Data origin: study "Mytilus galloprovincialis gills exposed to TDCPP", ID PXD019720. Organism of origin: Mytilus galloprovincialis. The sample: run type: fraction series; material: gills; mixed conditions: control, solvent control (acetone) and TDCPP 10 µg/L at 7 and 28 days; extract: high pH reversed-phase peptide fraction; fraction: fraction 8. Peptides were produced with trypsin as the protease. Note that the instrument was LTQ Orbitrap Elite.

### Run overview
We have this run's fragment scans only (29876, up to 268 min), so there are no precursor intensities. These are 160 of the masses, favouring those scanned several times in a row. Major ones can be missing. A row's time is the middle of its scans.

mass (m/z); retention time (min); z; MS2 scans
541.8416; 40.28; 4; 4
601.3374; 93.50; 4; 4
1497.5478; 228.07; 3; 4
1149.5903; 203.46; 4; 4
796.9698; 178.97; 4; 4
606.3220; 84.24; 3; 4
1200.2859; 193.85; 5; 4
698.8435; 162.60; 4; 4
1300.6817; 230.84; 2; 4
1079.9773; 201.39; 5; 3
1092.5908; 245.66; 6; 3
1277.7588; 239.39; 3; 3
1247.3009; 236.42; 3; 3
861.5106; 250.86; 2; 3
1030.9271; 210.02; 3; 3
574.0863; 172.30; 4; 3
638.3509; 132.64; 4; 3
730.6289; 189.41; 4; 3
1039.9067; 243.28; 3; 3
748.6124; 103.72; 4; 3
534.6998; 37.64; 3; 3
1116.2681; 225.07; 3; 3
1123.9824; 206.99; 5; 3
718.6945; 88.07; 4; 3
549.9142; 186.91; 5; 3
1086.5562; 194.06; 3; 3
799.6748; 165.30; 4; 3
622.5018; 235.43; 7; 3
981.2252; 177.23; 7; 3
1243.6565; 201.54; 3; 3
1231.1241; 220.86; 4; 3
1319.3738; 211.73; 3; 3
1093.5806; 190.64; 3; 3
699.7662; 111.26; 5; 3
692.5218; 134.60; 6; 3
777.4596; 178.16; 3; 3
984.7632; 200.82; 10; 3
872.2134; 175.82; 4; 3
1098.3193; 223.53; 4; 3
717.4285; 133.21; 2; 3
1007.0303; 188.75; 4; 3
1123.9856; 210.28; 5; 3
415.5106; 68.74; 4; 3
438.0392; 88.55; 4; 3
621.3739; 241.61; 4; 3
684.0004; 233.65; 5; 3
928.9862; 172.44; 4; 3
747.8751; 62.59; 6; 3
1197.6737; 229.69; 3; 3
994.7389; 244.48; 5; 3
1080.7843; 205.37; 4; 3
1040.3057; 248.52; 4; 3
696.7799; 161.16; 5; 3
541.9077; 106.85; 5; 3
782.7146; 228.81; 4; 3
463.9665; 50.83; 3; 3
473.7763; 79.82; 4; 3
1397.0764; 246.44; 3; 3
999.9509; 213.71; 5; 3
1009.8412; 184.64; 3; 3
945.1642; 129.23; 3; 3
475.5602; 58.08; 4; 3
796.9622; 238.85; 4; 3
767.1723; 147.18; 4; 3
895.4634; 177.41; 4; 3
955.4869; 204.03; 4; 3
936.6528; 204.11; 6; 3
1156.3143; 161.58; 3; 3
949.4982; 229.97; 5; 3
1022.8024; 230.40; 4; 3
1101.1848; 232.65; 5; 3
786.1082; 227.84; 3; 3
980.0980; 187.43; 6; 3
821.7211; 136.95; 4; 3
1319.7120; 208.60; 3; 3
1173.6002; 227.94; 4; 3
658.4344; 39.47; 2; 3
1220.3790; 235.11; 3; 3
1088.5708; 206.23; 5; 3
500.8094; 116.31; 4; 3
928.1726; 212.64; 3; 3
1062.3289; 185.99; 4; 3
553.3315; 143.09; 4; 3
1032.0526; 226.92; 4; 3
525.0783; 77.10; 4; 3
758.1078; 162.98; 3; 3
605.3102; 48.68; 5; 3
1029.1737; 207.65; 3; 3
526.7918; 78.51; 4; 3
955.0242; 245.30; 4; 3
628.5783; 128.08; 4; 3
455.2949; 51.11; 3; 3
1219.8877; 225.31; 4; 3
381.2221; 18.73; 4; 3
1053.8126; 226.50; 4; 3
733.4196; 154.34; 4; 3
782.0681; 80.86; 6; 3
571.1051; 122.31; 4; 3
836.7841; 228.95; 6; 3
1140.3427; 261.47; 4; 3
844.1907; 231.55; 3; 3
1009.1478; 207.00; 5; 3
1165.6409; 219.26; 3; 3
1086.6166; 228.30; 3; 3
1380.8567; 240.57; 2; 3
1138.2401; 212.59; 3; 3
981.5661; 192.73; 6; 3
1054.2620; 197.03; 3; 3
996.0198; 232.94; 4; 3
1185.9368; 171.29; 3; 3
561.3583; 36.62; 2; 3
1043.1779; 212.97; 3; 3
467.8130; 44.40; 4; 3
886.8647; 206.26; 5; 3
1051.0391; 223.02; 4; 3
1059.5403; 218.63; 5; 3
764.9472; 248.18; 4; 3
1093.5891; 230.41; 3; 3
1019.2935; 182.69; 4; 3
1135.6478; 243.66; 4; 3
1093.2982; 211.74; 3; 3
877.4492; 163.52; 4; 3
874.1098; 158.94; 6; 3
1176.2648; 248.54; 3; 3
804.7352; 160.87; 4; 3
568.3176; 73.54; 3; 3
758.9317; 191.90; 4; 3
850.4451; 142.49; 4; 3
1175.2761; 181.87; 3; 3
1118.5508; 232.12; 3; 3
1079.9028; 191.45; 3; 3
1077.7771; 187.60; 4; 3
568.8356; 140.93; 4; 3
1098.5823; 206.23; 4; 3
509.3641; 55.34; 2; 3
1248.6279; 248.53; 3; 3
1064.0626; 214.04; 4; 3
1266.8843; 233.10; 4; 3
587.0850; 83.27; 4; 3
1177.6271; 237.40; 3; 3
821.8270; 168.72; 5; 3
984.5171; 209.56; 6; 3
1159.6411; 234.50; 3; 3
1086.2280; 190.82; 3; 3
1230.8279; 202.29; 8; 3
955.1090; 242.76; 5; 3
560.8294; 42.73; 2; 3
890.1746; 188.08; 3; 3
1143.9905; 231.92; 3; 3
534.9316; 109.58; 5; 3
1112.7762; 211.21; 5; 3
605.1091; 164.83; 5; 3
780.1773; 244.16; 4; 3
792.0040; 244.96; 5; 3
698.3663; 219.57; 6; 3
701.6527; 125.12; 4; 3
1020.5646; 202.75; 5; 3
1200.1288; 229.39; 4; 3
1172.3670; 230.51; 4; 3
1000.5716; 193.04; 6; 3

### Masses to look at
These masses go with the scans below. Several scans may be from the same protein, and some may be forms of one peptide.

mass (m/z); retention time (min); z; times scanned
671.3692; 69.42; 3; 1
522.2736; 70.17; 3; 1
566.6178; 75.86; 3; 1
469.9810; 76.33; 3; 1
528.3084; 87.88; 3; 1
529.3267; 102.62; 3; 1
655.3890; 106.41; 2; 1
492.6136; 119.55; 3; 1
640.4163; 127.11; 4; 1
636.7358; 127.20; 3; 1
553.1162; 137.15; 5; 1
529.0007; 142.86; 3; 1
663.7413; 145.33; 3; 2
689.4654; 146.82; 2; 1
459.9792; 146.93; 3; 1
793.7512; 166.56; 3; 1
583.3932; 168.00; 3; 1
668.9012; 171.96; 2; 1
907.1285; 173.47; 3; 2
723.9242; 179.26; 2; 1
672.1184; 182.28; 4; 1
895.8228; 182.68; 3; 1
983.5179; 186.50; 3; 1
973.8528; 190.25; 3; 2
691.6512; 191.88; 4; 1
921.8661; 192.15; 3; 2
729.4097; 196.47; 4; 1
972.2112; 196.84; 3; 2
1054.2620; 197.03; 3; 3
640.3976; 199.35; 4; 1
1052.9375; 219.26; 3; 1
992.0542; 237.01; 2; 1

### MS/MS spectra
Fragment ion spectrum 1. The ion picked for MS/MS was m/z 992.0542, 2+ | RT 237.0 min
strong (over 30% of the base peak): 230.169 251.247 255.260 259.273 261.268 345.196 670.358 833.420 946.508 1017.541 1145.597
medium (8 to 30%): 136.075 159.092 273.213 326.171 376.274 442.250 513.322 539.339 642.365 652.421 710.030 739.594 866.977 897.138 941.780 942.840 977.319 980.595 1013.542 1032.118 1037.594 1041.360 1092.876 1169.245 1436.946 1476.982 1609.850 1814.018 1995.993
Assignment: (tmt)-DPVEYIAQWLYK(tmt) (secure)
Peak assignments: 376.274 is y_1, 539.339 is y_2, 652.421 is y_3, 1037.594 is y_6, 345.196 is b_1, 442.250 is b_2, 670.358 is b_4, 833.420 is b_5, 946.508 is b_6, 1017.541 is b_7, 1145.597 is b_8, 513.322 is a_3, 642.365 is a_4, 326.171 is PVE internal, 136.075 is immonium Y, 159.092 is immonium W, 230.169 is whole tag

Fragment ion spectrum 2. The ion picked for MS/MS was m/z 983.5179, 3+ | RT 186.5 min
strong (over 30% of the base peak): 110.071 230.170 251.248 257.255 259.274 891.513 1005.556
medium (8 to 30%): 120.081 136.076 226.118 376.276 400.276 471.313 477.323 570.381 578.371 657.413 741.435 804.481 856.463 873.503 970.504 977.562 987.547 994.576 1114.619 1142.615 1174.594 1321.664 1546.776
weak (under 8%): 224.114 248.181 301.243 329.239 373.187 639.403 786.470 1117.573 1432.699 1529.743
Assignment: (tmt)-VAAVSFSNHLFPQFGFNDYTTK(tmt) (secure)
Peak assignments: 376.276 is y_1, 477.323 is y_2, 578.371 is y_3, 741.435 is y_4, 856.463 is y_5, 970.504 is y_6, 1117.573 is y_7, 1174.594 is y_8, 1321.664 is y_9, 1546.776 is y_11, 329.239 is b_1, 400.276 is b_2, 471.313 is b_3, 570.381 is b_4, 657.413 is b_5, 804.481 is b_6, 891.513 is b_7, 1005.556 is b_8, 1142.615 is b_9, 1432.699 is y_10-NH3, 1529.743 is y_11-NH3, 639.403 is b_5-H2O, 786.470 is b_6-H2O, 873.503 is b_7-H2O, 987.547 is b_8-H2O, 301.243 is a_1, 977.562 is a_8, 1114.619 is a_9, 226.118 is PQ internal, 373.187 is FPQ internal, 110.071 is immonium H, 120.081 is immonium F, 136.076 is immonium Y, 230.170 is whole tag

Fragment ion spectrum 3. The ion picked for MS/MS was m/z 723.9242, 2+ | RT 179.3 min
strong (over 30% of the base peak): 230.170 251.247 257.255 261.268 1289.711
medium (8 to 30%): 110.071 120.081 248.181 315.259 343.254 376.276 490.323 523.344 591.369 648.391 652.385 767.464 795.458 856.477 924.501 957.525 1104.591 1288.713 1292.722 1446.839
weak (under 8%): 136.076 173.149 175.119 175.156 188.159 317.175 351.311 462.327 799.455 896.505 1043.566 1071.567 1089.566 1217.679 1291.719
Assignment: (tmt)-LFTGFEFK(tmt) (secure)
Peak assignments: 376.276 is y_1, 523.344 is y_2, 652.385 is y_3, 799.455 is y_4, 856.477 is y_5, 957.525 is y_6, 1104.591 is y_7, 343.254 is b_1, 490.323 is b_2, 591.369 is b_3, 648.391 is b_4, 795.458 is b_5, 924.501 is b_6, 1071.567 is b_7, 315.259 is a_1, 462.327 is a_2, 767.464 is a_5, 896.505 is a_6, 1446.839 is precursor, 120.081 is immonium F, 230.170 is whole tag

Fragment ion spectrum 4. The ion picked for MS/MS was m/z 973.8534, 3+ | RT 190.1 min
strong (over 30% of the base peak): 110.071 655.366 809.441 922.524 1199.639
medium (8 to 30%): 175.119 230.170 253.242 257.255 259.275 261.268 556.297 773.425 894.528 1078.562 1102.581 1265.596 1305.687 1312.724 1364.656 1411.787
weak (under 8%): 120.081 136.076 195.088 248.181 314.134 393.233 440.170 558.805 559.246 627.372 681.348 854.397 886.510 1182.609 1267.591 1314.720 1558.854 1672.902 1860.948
Assignment: (tmt)-YYVPGIHGMNFVLPESLGGGGVASLR (secure)
Peak assignments: 175.119 is y_1, 773.425 is y_9, 886.510 is y_10, 1102.581 is y_12, 1199.639 is y_13, 1312.724 is y_14, 1411.787 is y_15, 1558.854 is y_16, 1672.902 is y_17, 1860.948 is y_19, 393.233 is b_1, 556.297 is b_2, 655.366 is b_3, 809.441 is b_5, 922.524 is b_6, 558.805 is b_8(2+), 681.348 is b_10(2+), 627.372 is a_3, 894.528 is a_6, 195.088 is HG internal, 314.134 is PES internal, 440.170 is HGMN internal, 110.071 is immonium H, 120.081 is immonium F, 136.076 is immonium Y, 230.170 is whole tag

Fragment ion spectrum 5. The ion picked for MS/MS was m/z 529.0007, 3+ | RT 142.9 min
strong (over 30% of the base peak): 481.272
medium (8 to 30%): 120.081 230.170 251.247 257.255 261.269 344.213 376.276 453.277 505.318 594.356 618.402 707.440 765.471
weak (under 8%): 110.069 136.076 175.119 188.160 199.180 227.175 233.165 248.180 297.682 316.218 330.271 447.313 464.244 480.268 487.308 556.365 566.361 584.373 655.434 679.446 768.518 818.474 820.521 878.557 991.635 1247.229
Assignment: (tmt)-NHILLFLEK(tmt) (secure)
Peak assignments: 376.276 is y_1, 505.318 is y_2, 618.402 is y_3, 765.471 is y_4, 878.557 is y_5, 991.635 is y_6, 344.213 is b_1, 481.272 is b_2, 594.356 is b_3, 297.682 is b_3(2+), 707.440 is b_4, 820.521 is b_5, 487.308 is y_2-H2O, 464.244 is b_2-NH3, 316.218 is a_1, 453.277 is a_2, 566.361 is a_3, 679.446 is a_4, 199.180 is IL-CO internal, 227.175 is IL internal, 110.069 is immonium H, 120.081 is immonium F, 230.170 is whole tag

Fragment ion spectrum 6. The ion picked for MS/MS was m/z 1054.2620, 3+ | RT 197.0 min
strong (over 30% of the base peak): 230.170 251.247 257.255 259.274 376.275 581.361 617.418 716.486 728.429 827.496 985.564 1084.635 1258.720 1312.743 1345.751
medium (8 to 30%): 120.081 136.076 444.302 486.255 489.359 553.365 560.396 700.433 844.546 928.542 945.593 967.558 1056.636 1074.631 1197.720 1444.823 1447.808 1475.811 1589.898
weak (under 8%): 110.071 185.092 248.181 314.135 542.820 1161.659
Assignment: (tmt)-TLHFVTGVIDYLQVSPSETQVGALK(tmt) (secure)
Peak assignments: 376.275 is y_1, 489.359 is y_2, 560.396 is y_3, 617.418 is y_4, 716.486 is y_5, 844.546 is y_6, 945.593 is y_7, 1074.631 is y_8, 1161.659 is y_9, 1258.720 is y_10, 1345.751 is y_11, 1444.823 is y_12, 444.302 is b_2, 581.361 is b_3, 728.429 is b_4, 827.496 is b_5, 928.542 is b_6, 985.564 is b_7, 1084.635 is b_8, 542.820 is b_8(2+), 1197.720 is b_9, 1312.743 is b_10, 1475.811 is b_11, 967.558 is b_7-H2O, 553.365 is a_3, 700.433 is a_4, 1056.636 is a_8, 1447.808 is a_11, 185.092 is SP internal, 314.135 is PSE internal, 110.071 is immonium H, 120.081 is immonium F, 136.076 is immonium Y, 230.170 is whole tag

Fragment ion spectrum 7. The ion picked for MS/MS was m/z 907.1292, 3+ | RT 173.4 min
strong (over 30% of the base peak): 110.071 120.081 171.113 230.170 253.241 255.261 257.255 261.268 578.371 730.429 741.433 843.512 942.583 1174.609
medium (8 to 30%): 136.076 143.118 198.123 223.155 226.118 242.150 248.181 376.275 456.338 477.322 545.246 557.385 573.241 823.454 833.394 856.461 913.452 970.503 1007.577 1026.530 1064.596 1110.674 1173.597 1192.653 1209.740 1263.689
Relative to scan 2, this peptide measures about 229.17 Da lighter. The peaks in common include that scan's y_1, y_2, y_3, y_4, y_5 and y_6. Shifted by that mass: that scan's b_2 to 171.113, b_3 to 242.150, b_9 to 913.452.
Assignment: VAAVSFSNHLFPQFGFNDYTTK(tmt) (secure)
Peak assignments: 376.275 is y_1, 477.322 is y_2, 578.371 is y_3, 741.433 is y_4, 856.461 is y_5, 970.503 is y_6, 171.113 is b_2, 242.150 is b_3, 913.452 is b_9, 1026.530 is b_10, 1173.597 is b_11, 143.118 is a_2, 110.071 is immonium H, 120.081 is immonium F, 136.076 is immonium Y, 230.170 is whole tag

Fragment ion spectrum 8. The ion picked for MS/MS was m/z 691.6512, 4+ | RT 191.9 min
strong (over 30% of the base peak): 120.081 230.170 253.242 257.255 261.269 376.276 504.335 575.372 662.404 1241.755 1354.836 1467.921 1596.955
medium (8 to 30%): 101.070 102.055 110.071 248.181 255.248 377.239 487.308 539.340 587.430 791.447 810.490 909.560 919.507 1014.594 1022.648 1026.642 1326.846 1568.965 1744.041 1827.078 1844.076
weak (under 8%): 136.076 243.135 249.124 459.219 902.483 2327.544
Assignment: (tmt)-FISANRLPLIIEFTQESAQK(tmt) (secure)
Peak assignments: 376.276 is y_1, 504.335 is y_2, 575.372 is y_3, 662.404 is y_4, 791.447 is y_5, 919.507 is y_6, 377.239 is b_1, 1241.755 is b_9, 1354.836 is b_10, 1467.921 is b_11, 1596.955 is b_12, 1744.041 is b_13, 487.308 is y_2-NH3, 902.483 is y_6-NH3, 1014.594 is b_7-NH3, 1827.078 is b_14-H2O, 1326.846 is a_10, 1568.965 is a_12, 243.135 is IE internal, 249.124 is FT internal, 101.070 is immonium Q, 102.055 is immonium E, 120.081 is immonium F, 230.170 is whole tag

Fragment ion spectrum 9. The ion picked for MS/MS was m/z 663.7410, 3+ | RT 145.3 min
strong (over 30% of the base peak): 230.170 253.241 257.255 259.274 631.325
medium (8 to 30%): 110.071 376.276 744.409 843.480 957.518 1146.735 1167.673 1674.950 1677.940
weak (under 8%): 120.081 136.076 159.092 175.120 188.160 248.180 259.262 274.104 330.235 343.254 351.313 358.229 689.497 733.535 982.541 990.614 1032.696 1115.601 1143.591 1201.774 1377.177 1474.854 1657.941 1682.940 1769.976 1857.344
Assignment: (tmt)-QSADIVNWLK(tmt)K(tmt) (secure)
Peak assignments: 376.276 is y_1, 733.535 is y_2, 1032.696 is y_4, 1146.735 is y_5, 358.229 is b_1, 631.325 is b_4, 744.409 is b_5, 843.480 is b_6, 957.518 is b_7, 1143.591 is b_8, 330.235 is a_1, 1115.601 is a_8, 274.104 is SAD internal, 159.092 is immonium W, 230.170 is whole tag

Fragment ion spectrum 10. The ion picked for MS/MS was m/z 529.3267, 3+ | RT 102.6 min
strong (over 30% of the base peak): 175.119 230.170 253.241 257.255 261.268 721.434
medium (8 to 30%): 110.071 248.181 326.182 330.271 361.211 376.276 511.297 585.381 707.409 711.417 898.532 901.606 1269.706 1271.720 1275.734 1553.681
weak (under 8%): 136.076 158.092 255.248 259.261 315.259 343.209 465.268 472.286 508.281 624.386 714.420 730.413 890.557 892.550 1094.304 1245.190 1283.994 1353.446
Assignment: (tmt)-MFK(tmt)PIPAPAR (secure)
Peak assignments: 175.119 is y_1, 343.209 is y_3, 511.297 is y_5, 624.386 is y_6, 721.434 is y_7, 361.211 is b_1, 508.281 is b_2, 158.092 is y_1-NH3, 326.182 is y_3-NH3, 230.170 is whole tag

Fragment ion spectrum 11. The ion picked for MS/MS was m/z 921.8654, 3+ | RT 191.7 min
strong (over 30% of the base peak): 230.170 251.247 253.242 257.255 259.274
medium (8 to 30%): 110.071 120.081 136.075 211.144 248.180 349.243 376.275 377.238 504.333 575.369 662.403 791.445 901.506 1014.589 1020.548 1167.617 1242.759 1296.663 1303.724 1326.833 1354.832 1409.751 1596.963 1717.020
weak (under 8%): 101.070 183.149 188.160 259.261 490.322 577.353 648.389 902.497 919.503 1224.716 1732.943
The same neutral mass as scan 8, in a different charge state and at about the same time. Recurring here: scan 8's b_10, b_12, y_1, y_2, y_3, y_4, y_5 and y_6.
Assignment: (tmt)-FISANRLPLIIEFTQESAQK(tmt) (secure)
Peak assignments: 376.275 is y_1, 504.333 is y_2, 575.369 is y_3, 662.403 is y_4, 791.445 is y_5, 919.503 is y_6, 1020.548 is y_7, 1167.617 is y_8, 1296.663 is y_9, 1409.751 is y_10, 377.238 is b_1, 490.322 is b_2, 577.353 is b_3, 648.389 is b_4, 1354.832 is b_10, 1596.963 is b_12, 901.506 is b_6-NH3, 1014.589 is b_7-NH3, 1224.716 is b_9-NH3, 349.243 is a_1, 101.070 is immonium Q, 120.081 is immonium F, 230.170 is whole tag

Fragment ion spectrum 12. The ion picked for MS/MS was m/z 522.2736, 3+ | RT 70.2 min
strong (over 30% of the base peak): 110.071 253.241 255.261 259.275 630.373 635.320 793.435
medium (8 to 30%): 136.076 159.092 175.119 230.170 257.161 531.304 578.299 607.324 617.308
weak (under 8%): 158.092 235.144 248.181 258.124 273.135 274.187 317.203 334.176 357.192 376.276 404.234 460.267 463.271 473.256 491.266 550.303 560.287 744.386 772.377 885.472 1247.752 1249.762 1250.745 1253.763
Assignment: (tmt)-SSSSGHYVAWVR (secure)
Peak assignments: 175.119 is y_1, 274.187 is y_2, 460.267 is y_3, 531.304 is y_4, 630.373 is y_5, 793.435 is y_6, 317.203 is b_1, 404.234 is b_2, 491.266 is b_3, 578.299 is b_4, 635.320 is b_5, 772.377 is b_6, 158.092 is y_1-NH3, 257.161 is y_2-NH3, 473.256 is b_3-H2O, 560.287 is b_4-H2O, 617.308 is b_5-H2O, 463.271 is a_3, 550.303 is a_4, 607.324 is a_5, 744.386 is a_6, 258.124 is AW internal, 334.176 is YVA internal, 357.192 is VAW internal, 110.071 is immonium H, 136.076 is immonium Y, 159.092 is immonium W, 230.170 is whole tag

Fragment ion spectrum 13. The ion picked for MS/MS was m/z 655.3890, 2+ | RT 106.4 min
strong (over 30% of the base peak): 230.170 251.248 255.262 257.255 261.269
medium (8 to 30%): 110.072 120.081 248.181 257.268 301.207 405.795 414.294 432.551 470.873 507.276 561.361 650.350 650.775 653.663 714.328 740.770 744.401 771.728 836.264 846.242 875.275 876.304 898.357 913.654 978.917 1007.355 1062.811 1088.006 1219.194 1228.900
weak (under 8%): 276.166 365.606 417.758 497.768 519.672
Assignment: none found

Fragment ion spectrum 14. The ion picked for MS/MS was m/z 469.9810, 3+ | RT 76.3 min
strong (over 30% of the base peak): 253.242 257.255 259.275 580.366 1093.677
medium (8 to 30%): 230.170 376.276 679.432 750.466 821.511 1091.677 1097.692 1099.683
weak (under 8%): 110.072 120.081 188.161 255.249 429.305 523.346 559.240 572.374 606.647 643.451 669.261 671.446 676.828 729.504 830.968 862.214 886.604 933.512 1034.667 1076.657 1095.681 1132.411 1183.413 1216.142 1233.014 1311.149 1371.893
Assignment: (tmt)-K(tmt)AAVGFK(tmt) (secure)
Peak assignments: 376.276 is y_1, 523.346 is y_2, 580.366 is y_3, 679.432 is y_4, 750.466 is y_5, 821.511 is y_6, 729.504 is b_3, 120.081 is immonium F, 230.170 is whole tag

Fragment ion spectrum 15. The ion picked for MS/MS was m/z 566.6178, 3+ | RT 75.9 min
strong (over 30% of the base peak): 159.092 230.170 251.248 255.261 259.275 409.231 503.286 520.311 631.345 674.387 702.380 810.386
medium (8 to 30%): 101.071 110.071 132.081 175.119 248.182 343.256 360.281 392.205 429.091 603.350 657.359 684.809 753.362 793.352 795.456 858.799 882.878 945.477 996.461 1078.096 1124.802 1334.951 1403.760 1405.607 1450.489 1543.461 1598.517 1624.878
Assignment: (tmt)-IC(cam)QAWGSQEPHR (secure)
Peak assignments: 175.119 is y_1, 409.231 is y_3, 753.362 is y_6, 810.386 is y_7, 996.461 is y_8, 343.256 is b_1, 503.286 is b_2, 631.345 is b_3, 702.380 is b_4, 945.477 is b_6, 392.205 is y_3-NH3, 793.352 is y_7-NH3, 603.350 is a_3, 674.387 is a_4, 101.071 is immonium Q, 110.071 is immonium H, 159.092 is immonium W, 230.170 is whole tag

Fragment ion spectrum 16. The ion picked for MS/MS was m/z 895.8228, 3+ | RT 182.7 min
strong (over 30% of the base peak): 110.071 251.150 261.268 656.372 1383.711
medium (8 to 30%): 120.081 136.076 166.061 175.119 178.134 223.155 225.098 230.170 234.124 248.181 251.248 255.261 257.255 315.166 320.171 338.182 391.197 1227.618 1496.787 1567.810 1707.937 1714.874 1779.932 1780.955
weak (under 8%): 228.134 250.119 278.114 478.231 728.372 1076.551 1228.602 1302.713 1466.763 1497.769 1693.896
Assignment: LHSLNYLLFAIGVGPYRDPAELAR (uncertain)
Peak assignments: 175.119 is y_1, 656.372 is y_6, 251.150 is b_2, 338.182 is b_3, 728.372 is b_6, 1227.618 is y_11-NH3, 1383.711 is y_13-NH3, 1496.787 is y_14-NH3, 1567.810 is y_15-NH3, 1714.874 is y_16-NH3, 320.171 is b_3-H2O, 223.155 is a_2, 225.098 is HS internal, 228.134 is LN internal, 250.119 is NY-CO internal, 278.114 is NY internal, 315.166 is SLN internal, 391.197 is LNY internal, 478.231 is SLNY internal, 110.071 is immonium H, 120.081 is immonium F, 136.076 is immonium Y

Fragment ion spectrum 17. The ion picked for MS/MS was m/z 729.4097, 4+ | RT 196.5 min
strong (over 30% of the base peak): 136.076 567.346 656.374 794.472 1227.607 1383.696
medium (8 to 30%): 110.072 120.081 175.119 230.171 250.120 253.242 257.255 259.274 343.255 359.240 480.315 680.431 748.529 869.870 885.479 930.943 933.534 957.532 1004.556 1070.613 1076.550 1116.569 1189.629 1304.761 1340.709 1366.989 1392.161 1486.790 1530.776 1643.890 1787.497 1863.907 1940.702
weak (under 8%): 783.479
Assignment: (tmt)-LHSLNYLLFAIGVGPYRDPAELAR (probable)
Peak assignments: 175.119 is y_1, 359.240 is y_3, 656.374 is y_6, 343.255 is b_1, 480.315 is b_2, 567.346 is b_3, 680.431 is b_4, 794.472 is b_5, 957.532 is b_6, 1070.613 is b_7, 1227.607 is y_11-NH3, 1383.696 is y_13-NH3, 110.072 is immonium H, 120.081 is immonium F, 136.076 is immonium Y, 230.171 is whole tag

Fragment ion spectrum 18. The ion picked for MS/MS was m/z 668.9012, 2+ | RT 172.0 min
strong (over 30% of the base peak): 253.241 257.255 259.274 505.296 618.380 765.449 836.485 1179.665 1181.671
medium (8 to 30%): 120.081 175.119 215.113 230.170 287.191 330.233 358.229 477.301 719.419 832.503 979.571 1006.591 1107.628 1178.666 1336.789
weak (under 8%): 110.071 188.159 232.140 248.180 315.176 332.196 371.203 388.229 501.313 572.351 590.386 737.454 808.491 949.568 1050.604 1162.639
Assignment: (tmt)-GAFIFAIGVGR (secure)
Peak assignments: 175.119 is y_1, 232.140 is y_2, 388.229 is y_4, 501.313 is y_5, 572.351 is y_6, 719.419 is y_7, 832.503 is y_8, 979.571 is y_9, 1050.604 is y_10, 287.191 is b_1, 358.229 is b_2, 505.296 is b_3, 618.380 is b_4, 765.449 is b_5, 836.485 is b_6, 949.568 is b_7, 1006.591 is b_8, 215.113 is y_2-NH3, 371.203 is y_4-NH3, 330.233 is a_2, 477.301 is a_3, 590.386 is a_4, 737.454 is a_5, 808.491 is a_6, 1336.789 is precursor, 332.196 is AFI internal, 120.081 is immonium F, 230.170 is whole tag

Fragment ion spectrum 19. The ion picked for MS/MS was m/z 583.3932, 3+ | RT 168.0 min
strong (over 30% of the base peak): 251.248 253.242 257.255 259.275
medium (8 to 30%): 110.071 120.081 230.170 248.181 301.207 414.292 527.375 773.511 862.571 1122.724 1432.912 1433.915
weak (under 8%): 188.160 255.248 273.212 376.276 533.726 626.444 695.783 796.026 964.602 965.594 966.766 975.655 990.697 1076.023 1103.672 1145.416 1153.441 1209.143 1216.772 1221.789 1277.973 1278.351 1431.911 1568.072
Assignment: (tmt)-ALLVFLEK(tmt)K(tmt) (secure)
Peak assignments: 376.276 is y_1, 862.571 is y_3, 975.655 is y_4, 1122.724 is y_5, 1221.789 is y_6, 301.207 is b_1, 414.292 is b_2, 527.375 is b_3, 626.444 is b_4, 773.511 is b_5, 273.212 is a_1, 120.081 is immonium F, 230.170 is whole tag

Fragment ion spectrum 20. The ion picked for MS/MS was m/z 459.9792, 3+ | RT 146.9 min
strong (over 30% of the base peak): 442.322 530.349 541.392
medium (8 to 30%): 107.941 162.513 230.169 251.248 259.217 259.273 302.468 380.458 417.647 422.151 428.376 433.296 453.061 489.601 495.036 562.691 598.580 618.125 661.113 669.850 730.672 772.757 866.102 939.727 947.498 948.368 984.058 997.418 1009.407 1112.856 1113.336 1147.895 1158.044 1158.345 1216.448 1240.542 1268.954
Assignment: (tmt)-IVVPPLPGK(tmt) (probable)
Peak assignments: 433.296 is y_2, 530.349 is y_3, 442.322 is b_2, 541.392 is b_3, 230.169 is whole tag

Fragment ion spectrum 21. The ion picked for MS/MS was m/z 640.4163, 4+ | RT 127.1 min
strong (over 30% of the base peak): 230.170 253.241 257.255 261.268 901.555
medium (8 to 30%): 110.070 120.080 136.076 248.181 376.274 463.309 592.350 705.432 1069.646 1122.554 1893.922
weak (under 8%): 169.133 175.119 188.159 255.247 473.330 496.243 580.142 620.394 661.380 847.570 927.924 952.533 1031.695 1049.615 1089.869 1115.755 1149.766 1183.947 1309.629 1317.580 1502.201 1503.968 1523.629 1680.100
Assignment: (tmt)-K(tmt)IFLATK(tmt)PAPVLESK(tmt) (secure)
Peak assignments: 376.274 is y_1, 463.309 is y_2, 592.350 is y_3, 705.432 is y_4, 901.555 is y_6, 1069.646 is y_8, 620.394 is y_13(3+), 847.570 is b_3, 1031.695 is b_5, 120.080 is immonium F, 230.170 is whole tag

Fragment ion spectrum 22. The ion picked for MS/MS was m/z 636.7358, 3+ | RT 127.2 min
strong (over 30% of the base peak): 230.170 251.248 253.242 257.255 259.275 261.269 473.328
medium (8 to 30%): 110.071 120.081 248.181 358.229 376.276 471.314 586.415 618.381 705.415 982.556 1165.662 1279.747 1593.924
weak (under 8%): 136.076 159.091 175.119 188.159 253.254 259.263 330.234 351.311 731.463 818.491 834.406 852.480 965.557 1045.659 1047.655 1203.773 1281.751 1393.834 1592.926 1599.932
Assignment: (tmt)-QIFSPYK(tmt)LPK(tmt) (secure)
Peak assignments: 376.276 is y_1, 473.328 is y_2, 586.415 is y_3, 358.229 is b_1, 471.314 is b_2, 618.381 is b_3, 705.415 is b_4, 330.234 is a_1, 731.463 is PYK(tmt)L internal, 120.081 is immonium F, 136.076 is immonium Y, 230.170 is whole tag

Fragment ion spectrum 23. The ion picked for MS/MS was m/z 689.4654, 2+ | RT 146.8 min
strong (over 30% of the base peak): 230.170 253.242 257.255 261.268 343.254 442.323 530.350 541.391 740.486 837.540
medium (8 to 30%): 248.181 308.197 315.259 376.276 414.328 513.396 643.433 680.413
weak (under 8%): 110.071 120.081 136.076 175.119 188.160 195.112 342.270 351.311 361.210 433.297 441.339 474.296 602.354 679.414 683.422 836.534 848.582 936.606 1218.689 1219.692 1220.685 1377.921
Same neutral mass as scan 20, in a different charge state and at about the same time. Recurring here: scan 20's b_2, b_3, y_2 and y_3.
Assignment: (tmt)-IVVPPLPGK(tmt) (secure)
Peak assignments: 376.276 is y_1, 433.297 is y_2, 530.350 is y_3, 643.433 is y_4, 740.486 is y_5, 837.540 is y_6, 936.606 is y_7, 343.254 is b_1, 442.323 is b_2, 541.391 is b_3, 848.582 is b_6, 315.259 is a_1, 414.328 is a_2, 513.396 is a_3, 1377.921 is precursor, 195.112 is PP internal, 308.197 is PPL internal, 230.170 is whole tag

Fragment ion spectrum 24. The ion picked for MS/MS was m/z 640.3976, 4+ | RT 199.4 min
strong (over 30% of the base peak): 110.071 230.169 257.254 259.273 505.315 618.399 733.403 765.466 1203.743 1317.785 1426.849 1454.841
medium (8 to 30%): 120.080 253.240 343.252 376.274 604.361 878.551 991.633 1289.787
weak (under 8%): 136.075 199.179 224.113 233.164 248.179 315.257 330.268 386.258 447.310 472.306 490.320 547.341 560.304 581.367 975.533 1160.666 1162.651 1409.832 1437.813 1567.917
Relative to scan 5, this peptide measures about 973.58 Da heavier. Recurring here: scan 5's y_1, y_2, y_3, y_4, y_5 and y_6. Shifted by that mass: scan 5's b_1 to 1317.785 (b_8 here), b_2 to 1454.841 (b_9 here), b_3 to 1567.917 (b_10 here).
Assignment: (tmt)-IFGGEIK(tmt)NHILLFLEK(tmt) (secure)
Peak assignments: 376.274 is y_1, 505.315 is y_2, 618.399 is y_3, 765.466 is y_4, 878.551 is y_5, 991.633 is y_6, 343.252 is b_1, 490.320 is b_2, 547.341 is b_3, 604.361 is b_4, 733.403 is b_5, 1203.743 is b_7, 1317.785 is b_8, 1454.841 is b_9, 1567.917 is b_10, 472.306 is b_2-H2O, 1437.813 is b_9-NH3, 315.257 is a_1, 1289.787 is a_8, 1426.849 is a_9, 110.071 is immonium H, 120.080 is immonium F, 230.169 is whole tag

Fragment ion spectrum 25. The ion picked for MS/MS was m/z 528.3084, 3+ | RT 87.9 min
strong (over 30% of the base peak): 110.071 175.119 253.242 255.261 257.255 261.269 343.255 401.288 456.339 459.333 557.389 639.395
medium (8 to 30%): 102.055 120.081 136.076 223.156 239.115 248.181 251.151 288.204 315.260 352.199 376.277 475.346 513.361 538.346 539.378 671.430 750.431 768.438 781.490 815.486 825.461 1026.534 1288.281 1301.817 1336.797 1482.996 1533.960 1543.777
Assignment: (tmt)-IITNSGETHILR (secure)
Peak assignments: 175.119 is y_1, 288.204 is y_2, 401.288 is y_3, 538.346 is y_4, 639.395 is y_5, 768.438 is y_6, 825.461 is y_7, 1026.534 is y_9, 343.255 is b_1, 456.339 is b_2, 557.389 is b_3, 671.430 is b_4, 815.486 is b_6, 750.431 is y_6-H2O, 539.378 is b_3-H2O, 315.260 is a_1, 223.156 is HI-CO internal, 239.115 is TH internal, 251.151 is HI internal, 352.199 is THI internal, 102.055 is immonium E, 110.071 is immonium H

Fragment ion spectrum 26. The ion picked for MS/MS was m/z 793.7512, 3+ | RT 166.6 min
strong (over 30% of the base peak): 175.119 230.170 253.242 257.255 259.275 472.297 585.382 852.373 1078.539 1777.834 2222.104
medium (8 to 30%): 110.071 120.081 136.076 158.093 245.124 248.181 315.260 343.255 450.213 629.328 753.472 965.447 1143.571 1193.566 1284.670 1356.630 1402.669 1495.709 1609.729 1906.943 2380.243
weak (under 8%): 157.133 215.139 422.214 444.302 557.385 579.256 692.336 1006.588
Assignment: (tmt)-IEIPANRYDLLC(cam)IEGMSR (secure)
Peak assignments: 175.119 is y_1, 450.213 is y_4, 579.256 is y_5, 692.336 is y_6, 852.373 is y_7, 965.447 is y_8, 1078.539 is y_9, 1193.566 is y_10, 1356.630 is y_11, 343.255 is b_1, 472.297 is b_2, 585.382 is b_3, 753.472 is b_5, 158.093 is y_1-NH3, 245.124 is y_2-NH3, 1495.709 is y_12-NH3, 1777.834 is y_15-NH3, 1006.588 is b_7-NH3, 1284.670 is b_9-NH3, 315.260 is a_1, 444.302 is a_2, 557.385 is a_3, 136.076 is immonium Y, 230.170 is whole tag

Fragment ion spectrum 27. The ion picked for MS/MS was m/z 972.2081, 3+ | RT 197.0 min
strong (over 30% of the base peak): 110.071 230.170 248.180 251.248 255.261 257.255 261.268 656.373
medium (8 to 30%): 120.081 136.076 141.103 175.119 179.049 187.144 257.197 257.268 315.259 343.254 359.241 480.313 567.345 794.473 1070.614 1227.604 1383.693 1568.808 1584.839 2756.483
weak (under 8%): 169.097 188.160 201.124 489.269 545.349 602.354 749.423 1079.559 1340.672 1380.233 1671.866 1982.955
Same neutral mass as scan 17, in a different charge state and at about the same time. The peaks in common include that scan's b_1, b_2, b_3, b_5, b_7, y_1, y_3 and y_6.
Assignment: (tmt)-LHSLNYLLFAIGVGPYRDPAELAR (probable)
Peak assignments: 175.119 is y_1, 359.241 is y_3, 656.373 is y_6, 1584.839 is y_15, 343.254 is b_1, 480.313 is b_2, 567.345 is b_3, 794.473 is b_5, 1070.614 is b_7, 1227.604 is y_11-NH3, 1383.693 is y_13-NH3, 315.259 is a_1, 110.071 is immonium H, 120.081 is immonium F, 136.076 is immonium Y, 230.170 is whole tag

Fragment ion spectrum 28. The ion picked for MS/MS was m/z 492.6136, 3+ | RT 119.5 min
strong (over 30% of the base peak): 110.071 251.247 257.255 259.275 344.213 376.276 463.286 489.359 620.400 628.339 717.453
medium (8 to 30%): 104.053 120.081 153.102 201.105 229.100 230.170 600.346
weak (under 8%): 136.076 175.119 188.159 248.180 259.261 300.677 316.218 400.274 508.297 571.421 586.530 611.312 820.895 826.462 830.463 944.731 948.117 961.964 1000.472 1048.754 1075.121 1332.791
Assignment: (tmt)-NFHMPMLK(tmt) (probable)
Peak assignments: 376.276 is y_1, 489.359 is y_2, 620.400 is y_3, 717.453 is y_4, 344.213 is b_1, 628.339 is b_3, 611.312 is b_3-NH3, 316.218 is a_1, 463.286 is a_2, 600.346 is a_3, 201.105 is MP-CO internal, 229.100 is MP internal, 104.053 is immonium M, 110.071 is immonium H, 120.081 is immonium F, 230.170 is whole tag

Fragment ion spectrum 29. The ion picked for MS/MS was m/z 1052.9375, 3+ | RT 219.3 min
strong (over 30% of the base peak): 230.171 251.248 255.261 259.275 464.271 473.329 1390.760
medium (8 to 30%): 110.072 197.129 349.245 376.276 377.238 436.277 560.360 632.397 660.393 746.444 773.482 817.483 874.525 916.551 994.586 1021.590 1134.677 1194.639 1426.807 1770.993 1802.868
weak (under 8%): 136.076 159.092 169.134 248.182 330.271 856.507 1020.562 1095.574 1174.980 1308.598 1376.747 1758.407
Assignment: (tmt)-FSPVLTFLSSTK(tmt)PVYDVAWSPK(tmt) (secure)
Peak assignments: 376.276 is y_1, 473.329 is y_2, 560.360 is y_3, 746.444 is y_4, 817.483 is y_5, 916.551 is y_6, 1194.639 is y_8, 1390.760 is y_10, 377.238 is b_1, 464.271 is b_2, 660.393 is b_4, 773.482 is b_5, 874.525 is b_6, 1021.590 is b_7, 1134.677 is b_8, 856.507 is b_6-H2O, 349.245 is a_1, 436.277 is a_2, 632.397 is a_4, 169.134 is PV-CO internal, 197.129 is PV internal, 136.076 is immonium Y, 159.092 is immonium W, 230.171 is whole tag

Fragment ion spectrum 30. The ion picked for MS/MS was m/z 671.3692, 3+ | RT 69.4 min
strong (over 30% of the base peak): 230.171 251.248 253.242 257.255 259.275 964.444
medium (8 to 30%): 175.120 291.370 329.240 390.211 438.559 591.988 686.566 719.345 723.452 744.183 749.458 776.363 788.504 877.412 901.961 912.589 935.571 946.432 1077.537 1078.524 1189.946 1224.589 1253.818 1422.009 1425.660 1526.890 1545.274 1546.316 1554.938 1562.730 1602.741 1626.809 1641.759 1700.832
Assignment: (tmt)-K(tmt)SNFLSTGNSQAGSR (secure)
Peak assignments: 175.120 is y_1, 390.211 is y_4, 719.345 is y_7, 776.363 is y_8, 877.412 is y_9, 964.444 is y_10, 1077.537 is y_11, 1224.589 is y_12, 1425.660 is y_14, 788.504 is b_3, 935.571 is b_4, 946.432 is y_10-H2O, 230.171 is whole tag

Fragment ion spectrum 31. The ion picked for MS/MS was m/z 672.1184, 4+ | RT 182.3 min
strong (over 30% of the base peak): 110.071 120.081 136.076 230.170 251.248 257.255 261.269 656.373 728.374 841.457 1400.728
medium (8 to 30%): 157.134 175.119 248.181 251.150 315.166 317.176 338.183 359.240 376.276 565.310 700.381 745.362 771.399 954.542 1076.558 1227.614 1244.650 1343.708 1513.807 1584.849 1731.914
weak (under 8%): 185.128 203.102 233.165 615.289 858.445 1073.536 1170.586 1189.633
Relative to scan 27, this peptide measures about 229.16 Da lighter. The peaks in common include that scan's y_1, y_3, y_6 and y_15. Shifted by that mass: that scan's b_2 to 251.150, b_3 to 338.183, b_5 to 565.310, b_7 to 841.457.
Assignment: LHSLNYLLFAIGVGPYRDPAELAR (secure)
Peak assignments: 175.119 is y_1, 359.240 is y_3, 656.373 is y_6, 771.399 is y_7, 1244.650 is y_11, 1343.708 is y_12, 1400.728 is y_13, 1513.807 is y_14, 1584.849 is y_15, 1731.914 is y_16, 251.150 is b_2, 338.183 is b_3, 565.310 is b_5, 728.374 is b_6, 841.457 is b_7, 954.542 is b_8, 1073.536 is y_9-NH3, 1170.586 is y_10-NH3, 1227.614 is y_11-NH3, 700.381 is a_6, 157.134 is AI-CO internal, 185.128 is AI internal, 315.166 is SLN internal, 110.071 is immonium H, 120.081 is immonium F, 136.076 is immonium Y

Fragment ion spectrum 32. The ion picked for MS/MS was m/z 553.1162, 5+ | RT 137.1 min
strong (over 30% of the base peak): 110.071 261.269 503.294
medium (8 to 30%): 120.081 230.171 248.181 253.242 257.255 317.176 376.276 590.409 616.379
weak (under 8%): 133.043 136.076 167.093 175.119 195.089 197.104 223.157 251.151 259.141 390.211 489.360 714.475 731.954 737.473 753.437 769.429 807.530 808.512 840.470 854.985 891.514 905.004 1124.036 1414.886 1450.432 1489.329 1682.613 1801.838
Assignment: (tmt)-FK(tmt)DREQFQLGTLSHILNTR (probable)
Peak assignments: 175.119 is y_1, 390.211 is y_3, 503.294 is y_4, 616.379 is y_5, 753.437 is y_6, 840.470 is y_7, 769.429 is b_8(2+), 905.004 is b_11(2+), 259.141 is y_2-NH3, 223.157 is HI-CO internal, 251.151 is HI internal, 110.071 is immonium H, 120.081 is immonium F, 230.171 is whole tag

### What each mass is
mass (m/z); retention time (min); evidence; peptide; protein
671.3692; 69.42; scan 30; (tmt)-K(tmt)SNFLSTGNSQAGSR; Dynein axonemal intermediate chain 4 (A0A8B6H5P5)
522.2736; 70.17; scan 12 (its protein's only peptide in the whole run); (tmt)-SSSSGHYVAWVR; ubiquitinyl hydrolase 1 (A0A8B6DDL3) (rests on one peptide)
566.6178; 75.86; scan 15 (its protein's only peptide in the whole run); (tmt)-IC(cam)QAWGSQEPHR; Plasminogen (A0A8B6E894) (rests on one peptide)
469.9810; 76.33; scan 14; (tmt)-K(tmt)AAVGFK(tmt); Protein disulfide-isomerase (A0A8B6EJ02)
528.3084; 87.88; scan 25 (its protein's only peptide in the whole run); (tmt)-IITNSGETHILR; PH domain-containing protein (A0A8B6BZ80) (rests on one peptide)
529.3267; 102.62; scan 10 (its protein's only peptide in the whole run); (tmt)-MFK(tmt)PIPAPAR; Eukaryotic translation initiation factor 3 subunit H (A0A8B6CXE3) (rests on one peptide)
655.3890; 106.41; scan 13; unknown; -
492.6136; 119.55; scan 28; (tmt)-NFHMPMLK(tmt); Protein DEK (A0A8B6DCF7)
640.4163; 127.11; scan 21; (tmt)-K(tmt)IFLATK(tmt)PAPVLESK(tmt); AP-3 complex subunit beta (A0A8B6DV25)
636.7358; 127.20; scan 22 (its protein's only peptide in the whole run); (tmt)-QIFSPYK(tmt)LPK(tmt); Uncharacterized protein (A0A8B6EH93) (rests on one peptide)
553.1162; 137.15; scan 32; (tmt)-FK(tmt)DREQFQLGTLSHILNTR; AP-3 complex subunit beta (A0A8B6DV25)
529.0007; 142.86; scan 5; (tmt)-NHILLFLEK(tmt); Protein disulfide-isomerase (A0A8B6EJ02)
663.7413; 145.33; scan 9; (tmt)-QSADIVNWLK(tmt)K(tmt); Protein disulfide-isomerase (A0A8B6EJ02)
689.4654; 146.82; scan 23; (tmt)-IVVPPLPGK(tmt); Sorting nexin-3 (A0A8B6CN16)
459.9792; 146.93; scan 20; (tmt)-IVVPPLPGK(tmt); Sorting nexin-3 (A0A8B6CN16)
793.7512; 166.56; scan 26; (tmt)-IEIPANRYDLLC(cam)IEGMSR; Phenylalanyl-tRNA synthetase beta chain (A0A8B6HDM8)
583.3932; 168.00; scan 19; (tmt)-ALLVFLEK(tmt)K(tmt); Phenylalanyl-tRNA synthetase beta chain (A0A8B6HDM8)
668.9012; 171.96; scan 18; (tmt)-GAFIFAIGVGR; VWFA domain-containing protein (A0A8B6CB10)
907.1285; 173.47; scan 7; VAAVSFSNHLFPQFGFNDYTTK(tmt); VWFA domain-containing protein (A0A8B6CB10)
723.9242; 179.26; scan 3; (tmt)-LFTGFEFK(tmt); Protein DEK (A0A8B6DCF7)
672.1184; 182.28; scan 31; LHSLNYLLFAIGVGPYRDPAELAR; VWFA domain-containing protein (A0A8B6CB10)
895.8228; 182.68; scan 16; LHSLNYLLFAIGVGPYRDPAELAR (uncertain); VWFA domain-containing protein (A0A8B6CB10), if the peptide is right
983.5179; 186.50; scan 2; (tmt)-VAAVSFSNHLFPQFGFNDYTTK(tmt); VWFA domain-containing protein (A0A8B6CB10)
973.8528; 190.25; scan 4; (tmt)-YYVPGIHGMNFVLPESLGGGGVASLR; Terpene utilization protein AtuA (A0A8B6C4B4)
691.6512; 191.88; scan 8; (tmt)-FISANRLPLIIEFTQESAQK(tmt); Protein disulfide-isomerase (A0A8B6EJ02)
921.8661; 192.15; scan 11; (tmt)-FISANRLPLIIEFTQESAQK(tmt); Protein disulfide-isomerase (A0A8B6EJ02)
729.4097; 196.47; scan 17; (tmt)-LHSLNYLLFAIGVGPYRDPAELAR; VWFA domain-containing protein (A0A8B6CB10)
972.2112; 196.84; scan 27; (tmt)-LHSLNYLLFAIGVGPYRDPAELAR; VWFA domain-containing protein (A0A8B6CB10)
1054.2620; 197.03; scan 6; (tmt)-TLHFVTGVIDYLQVSPSETQVGALK(tmt); VWFA domain-containing protein (A0A8B6CB10)
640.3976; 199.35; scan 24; (tmt)-IFGGEIK(tmt)NHILLFLEK(tmt); Protein disulfide-isomerase (A0A8B6EJ02)
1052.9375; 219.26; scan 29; (tmt)-FSPVLTFLSSTK(tmt)PVYDVAWSPK(tmt); Dynein axonemal intermediate chain 4 (A0A8B6H5P5)
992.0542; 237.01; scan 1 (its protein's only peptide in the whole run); (tmt)-DPVEYIAQWLYK(tmt); DPY30 domain-containing protein (A0A8B6HE47) (rests on one peptide)

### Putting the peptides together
- Scans 2, 6, 7, 17, 18, 27 and 31: 4 peptides of VWFA domain-containing protein (MGAL_10B052808, A0A8B6CB10). These scans cover residues 76-97, 179-189, 281-305 and 388-411 of its 443 residues. Scan 16 may belong here too.
- Scans 3 and 28: 2 peptides of Protein DEK (MGAL_10B037649, A0A8B6DCF7). These scans cover residues 213-220 and 237-244 of its 473 residues.
- Scans 5, 8, 9, 11, 14 and 24: 5 peptides of Protein disulfide-isomerase (MGAL_10B011470, A0A8B6EJ02). These scans cover residues 117-127, 224-259 and 273-279 of its 497 residues.
- Scans 19 and 26: 2 peptides of Phenylalanyl-tRNA synthetase beta chain (MGAL_10B005185, A0A8B6HDM8). These scans cover residues 55-81 of its 206 residues.
- Scans 21 and 32: 2 peptides of AP-3 complex subunit beta (MGAL_10B084364, A0A8B6DV25). These scans cover residues 591-624 of its 1087 residues.
- Scans 29 and 30: 2 peptides of Dynein axonemal intermediate chain 4 (MGAL_10B011448, A0A8B6H5P5). These scans cover residues 8-22 and 684-705 of its 756 residues.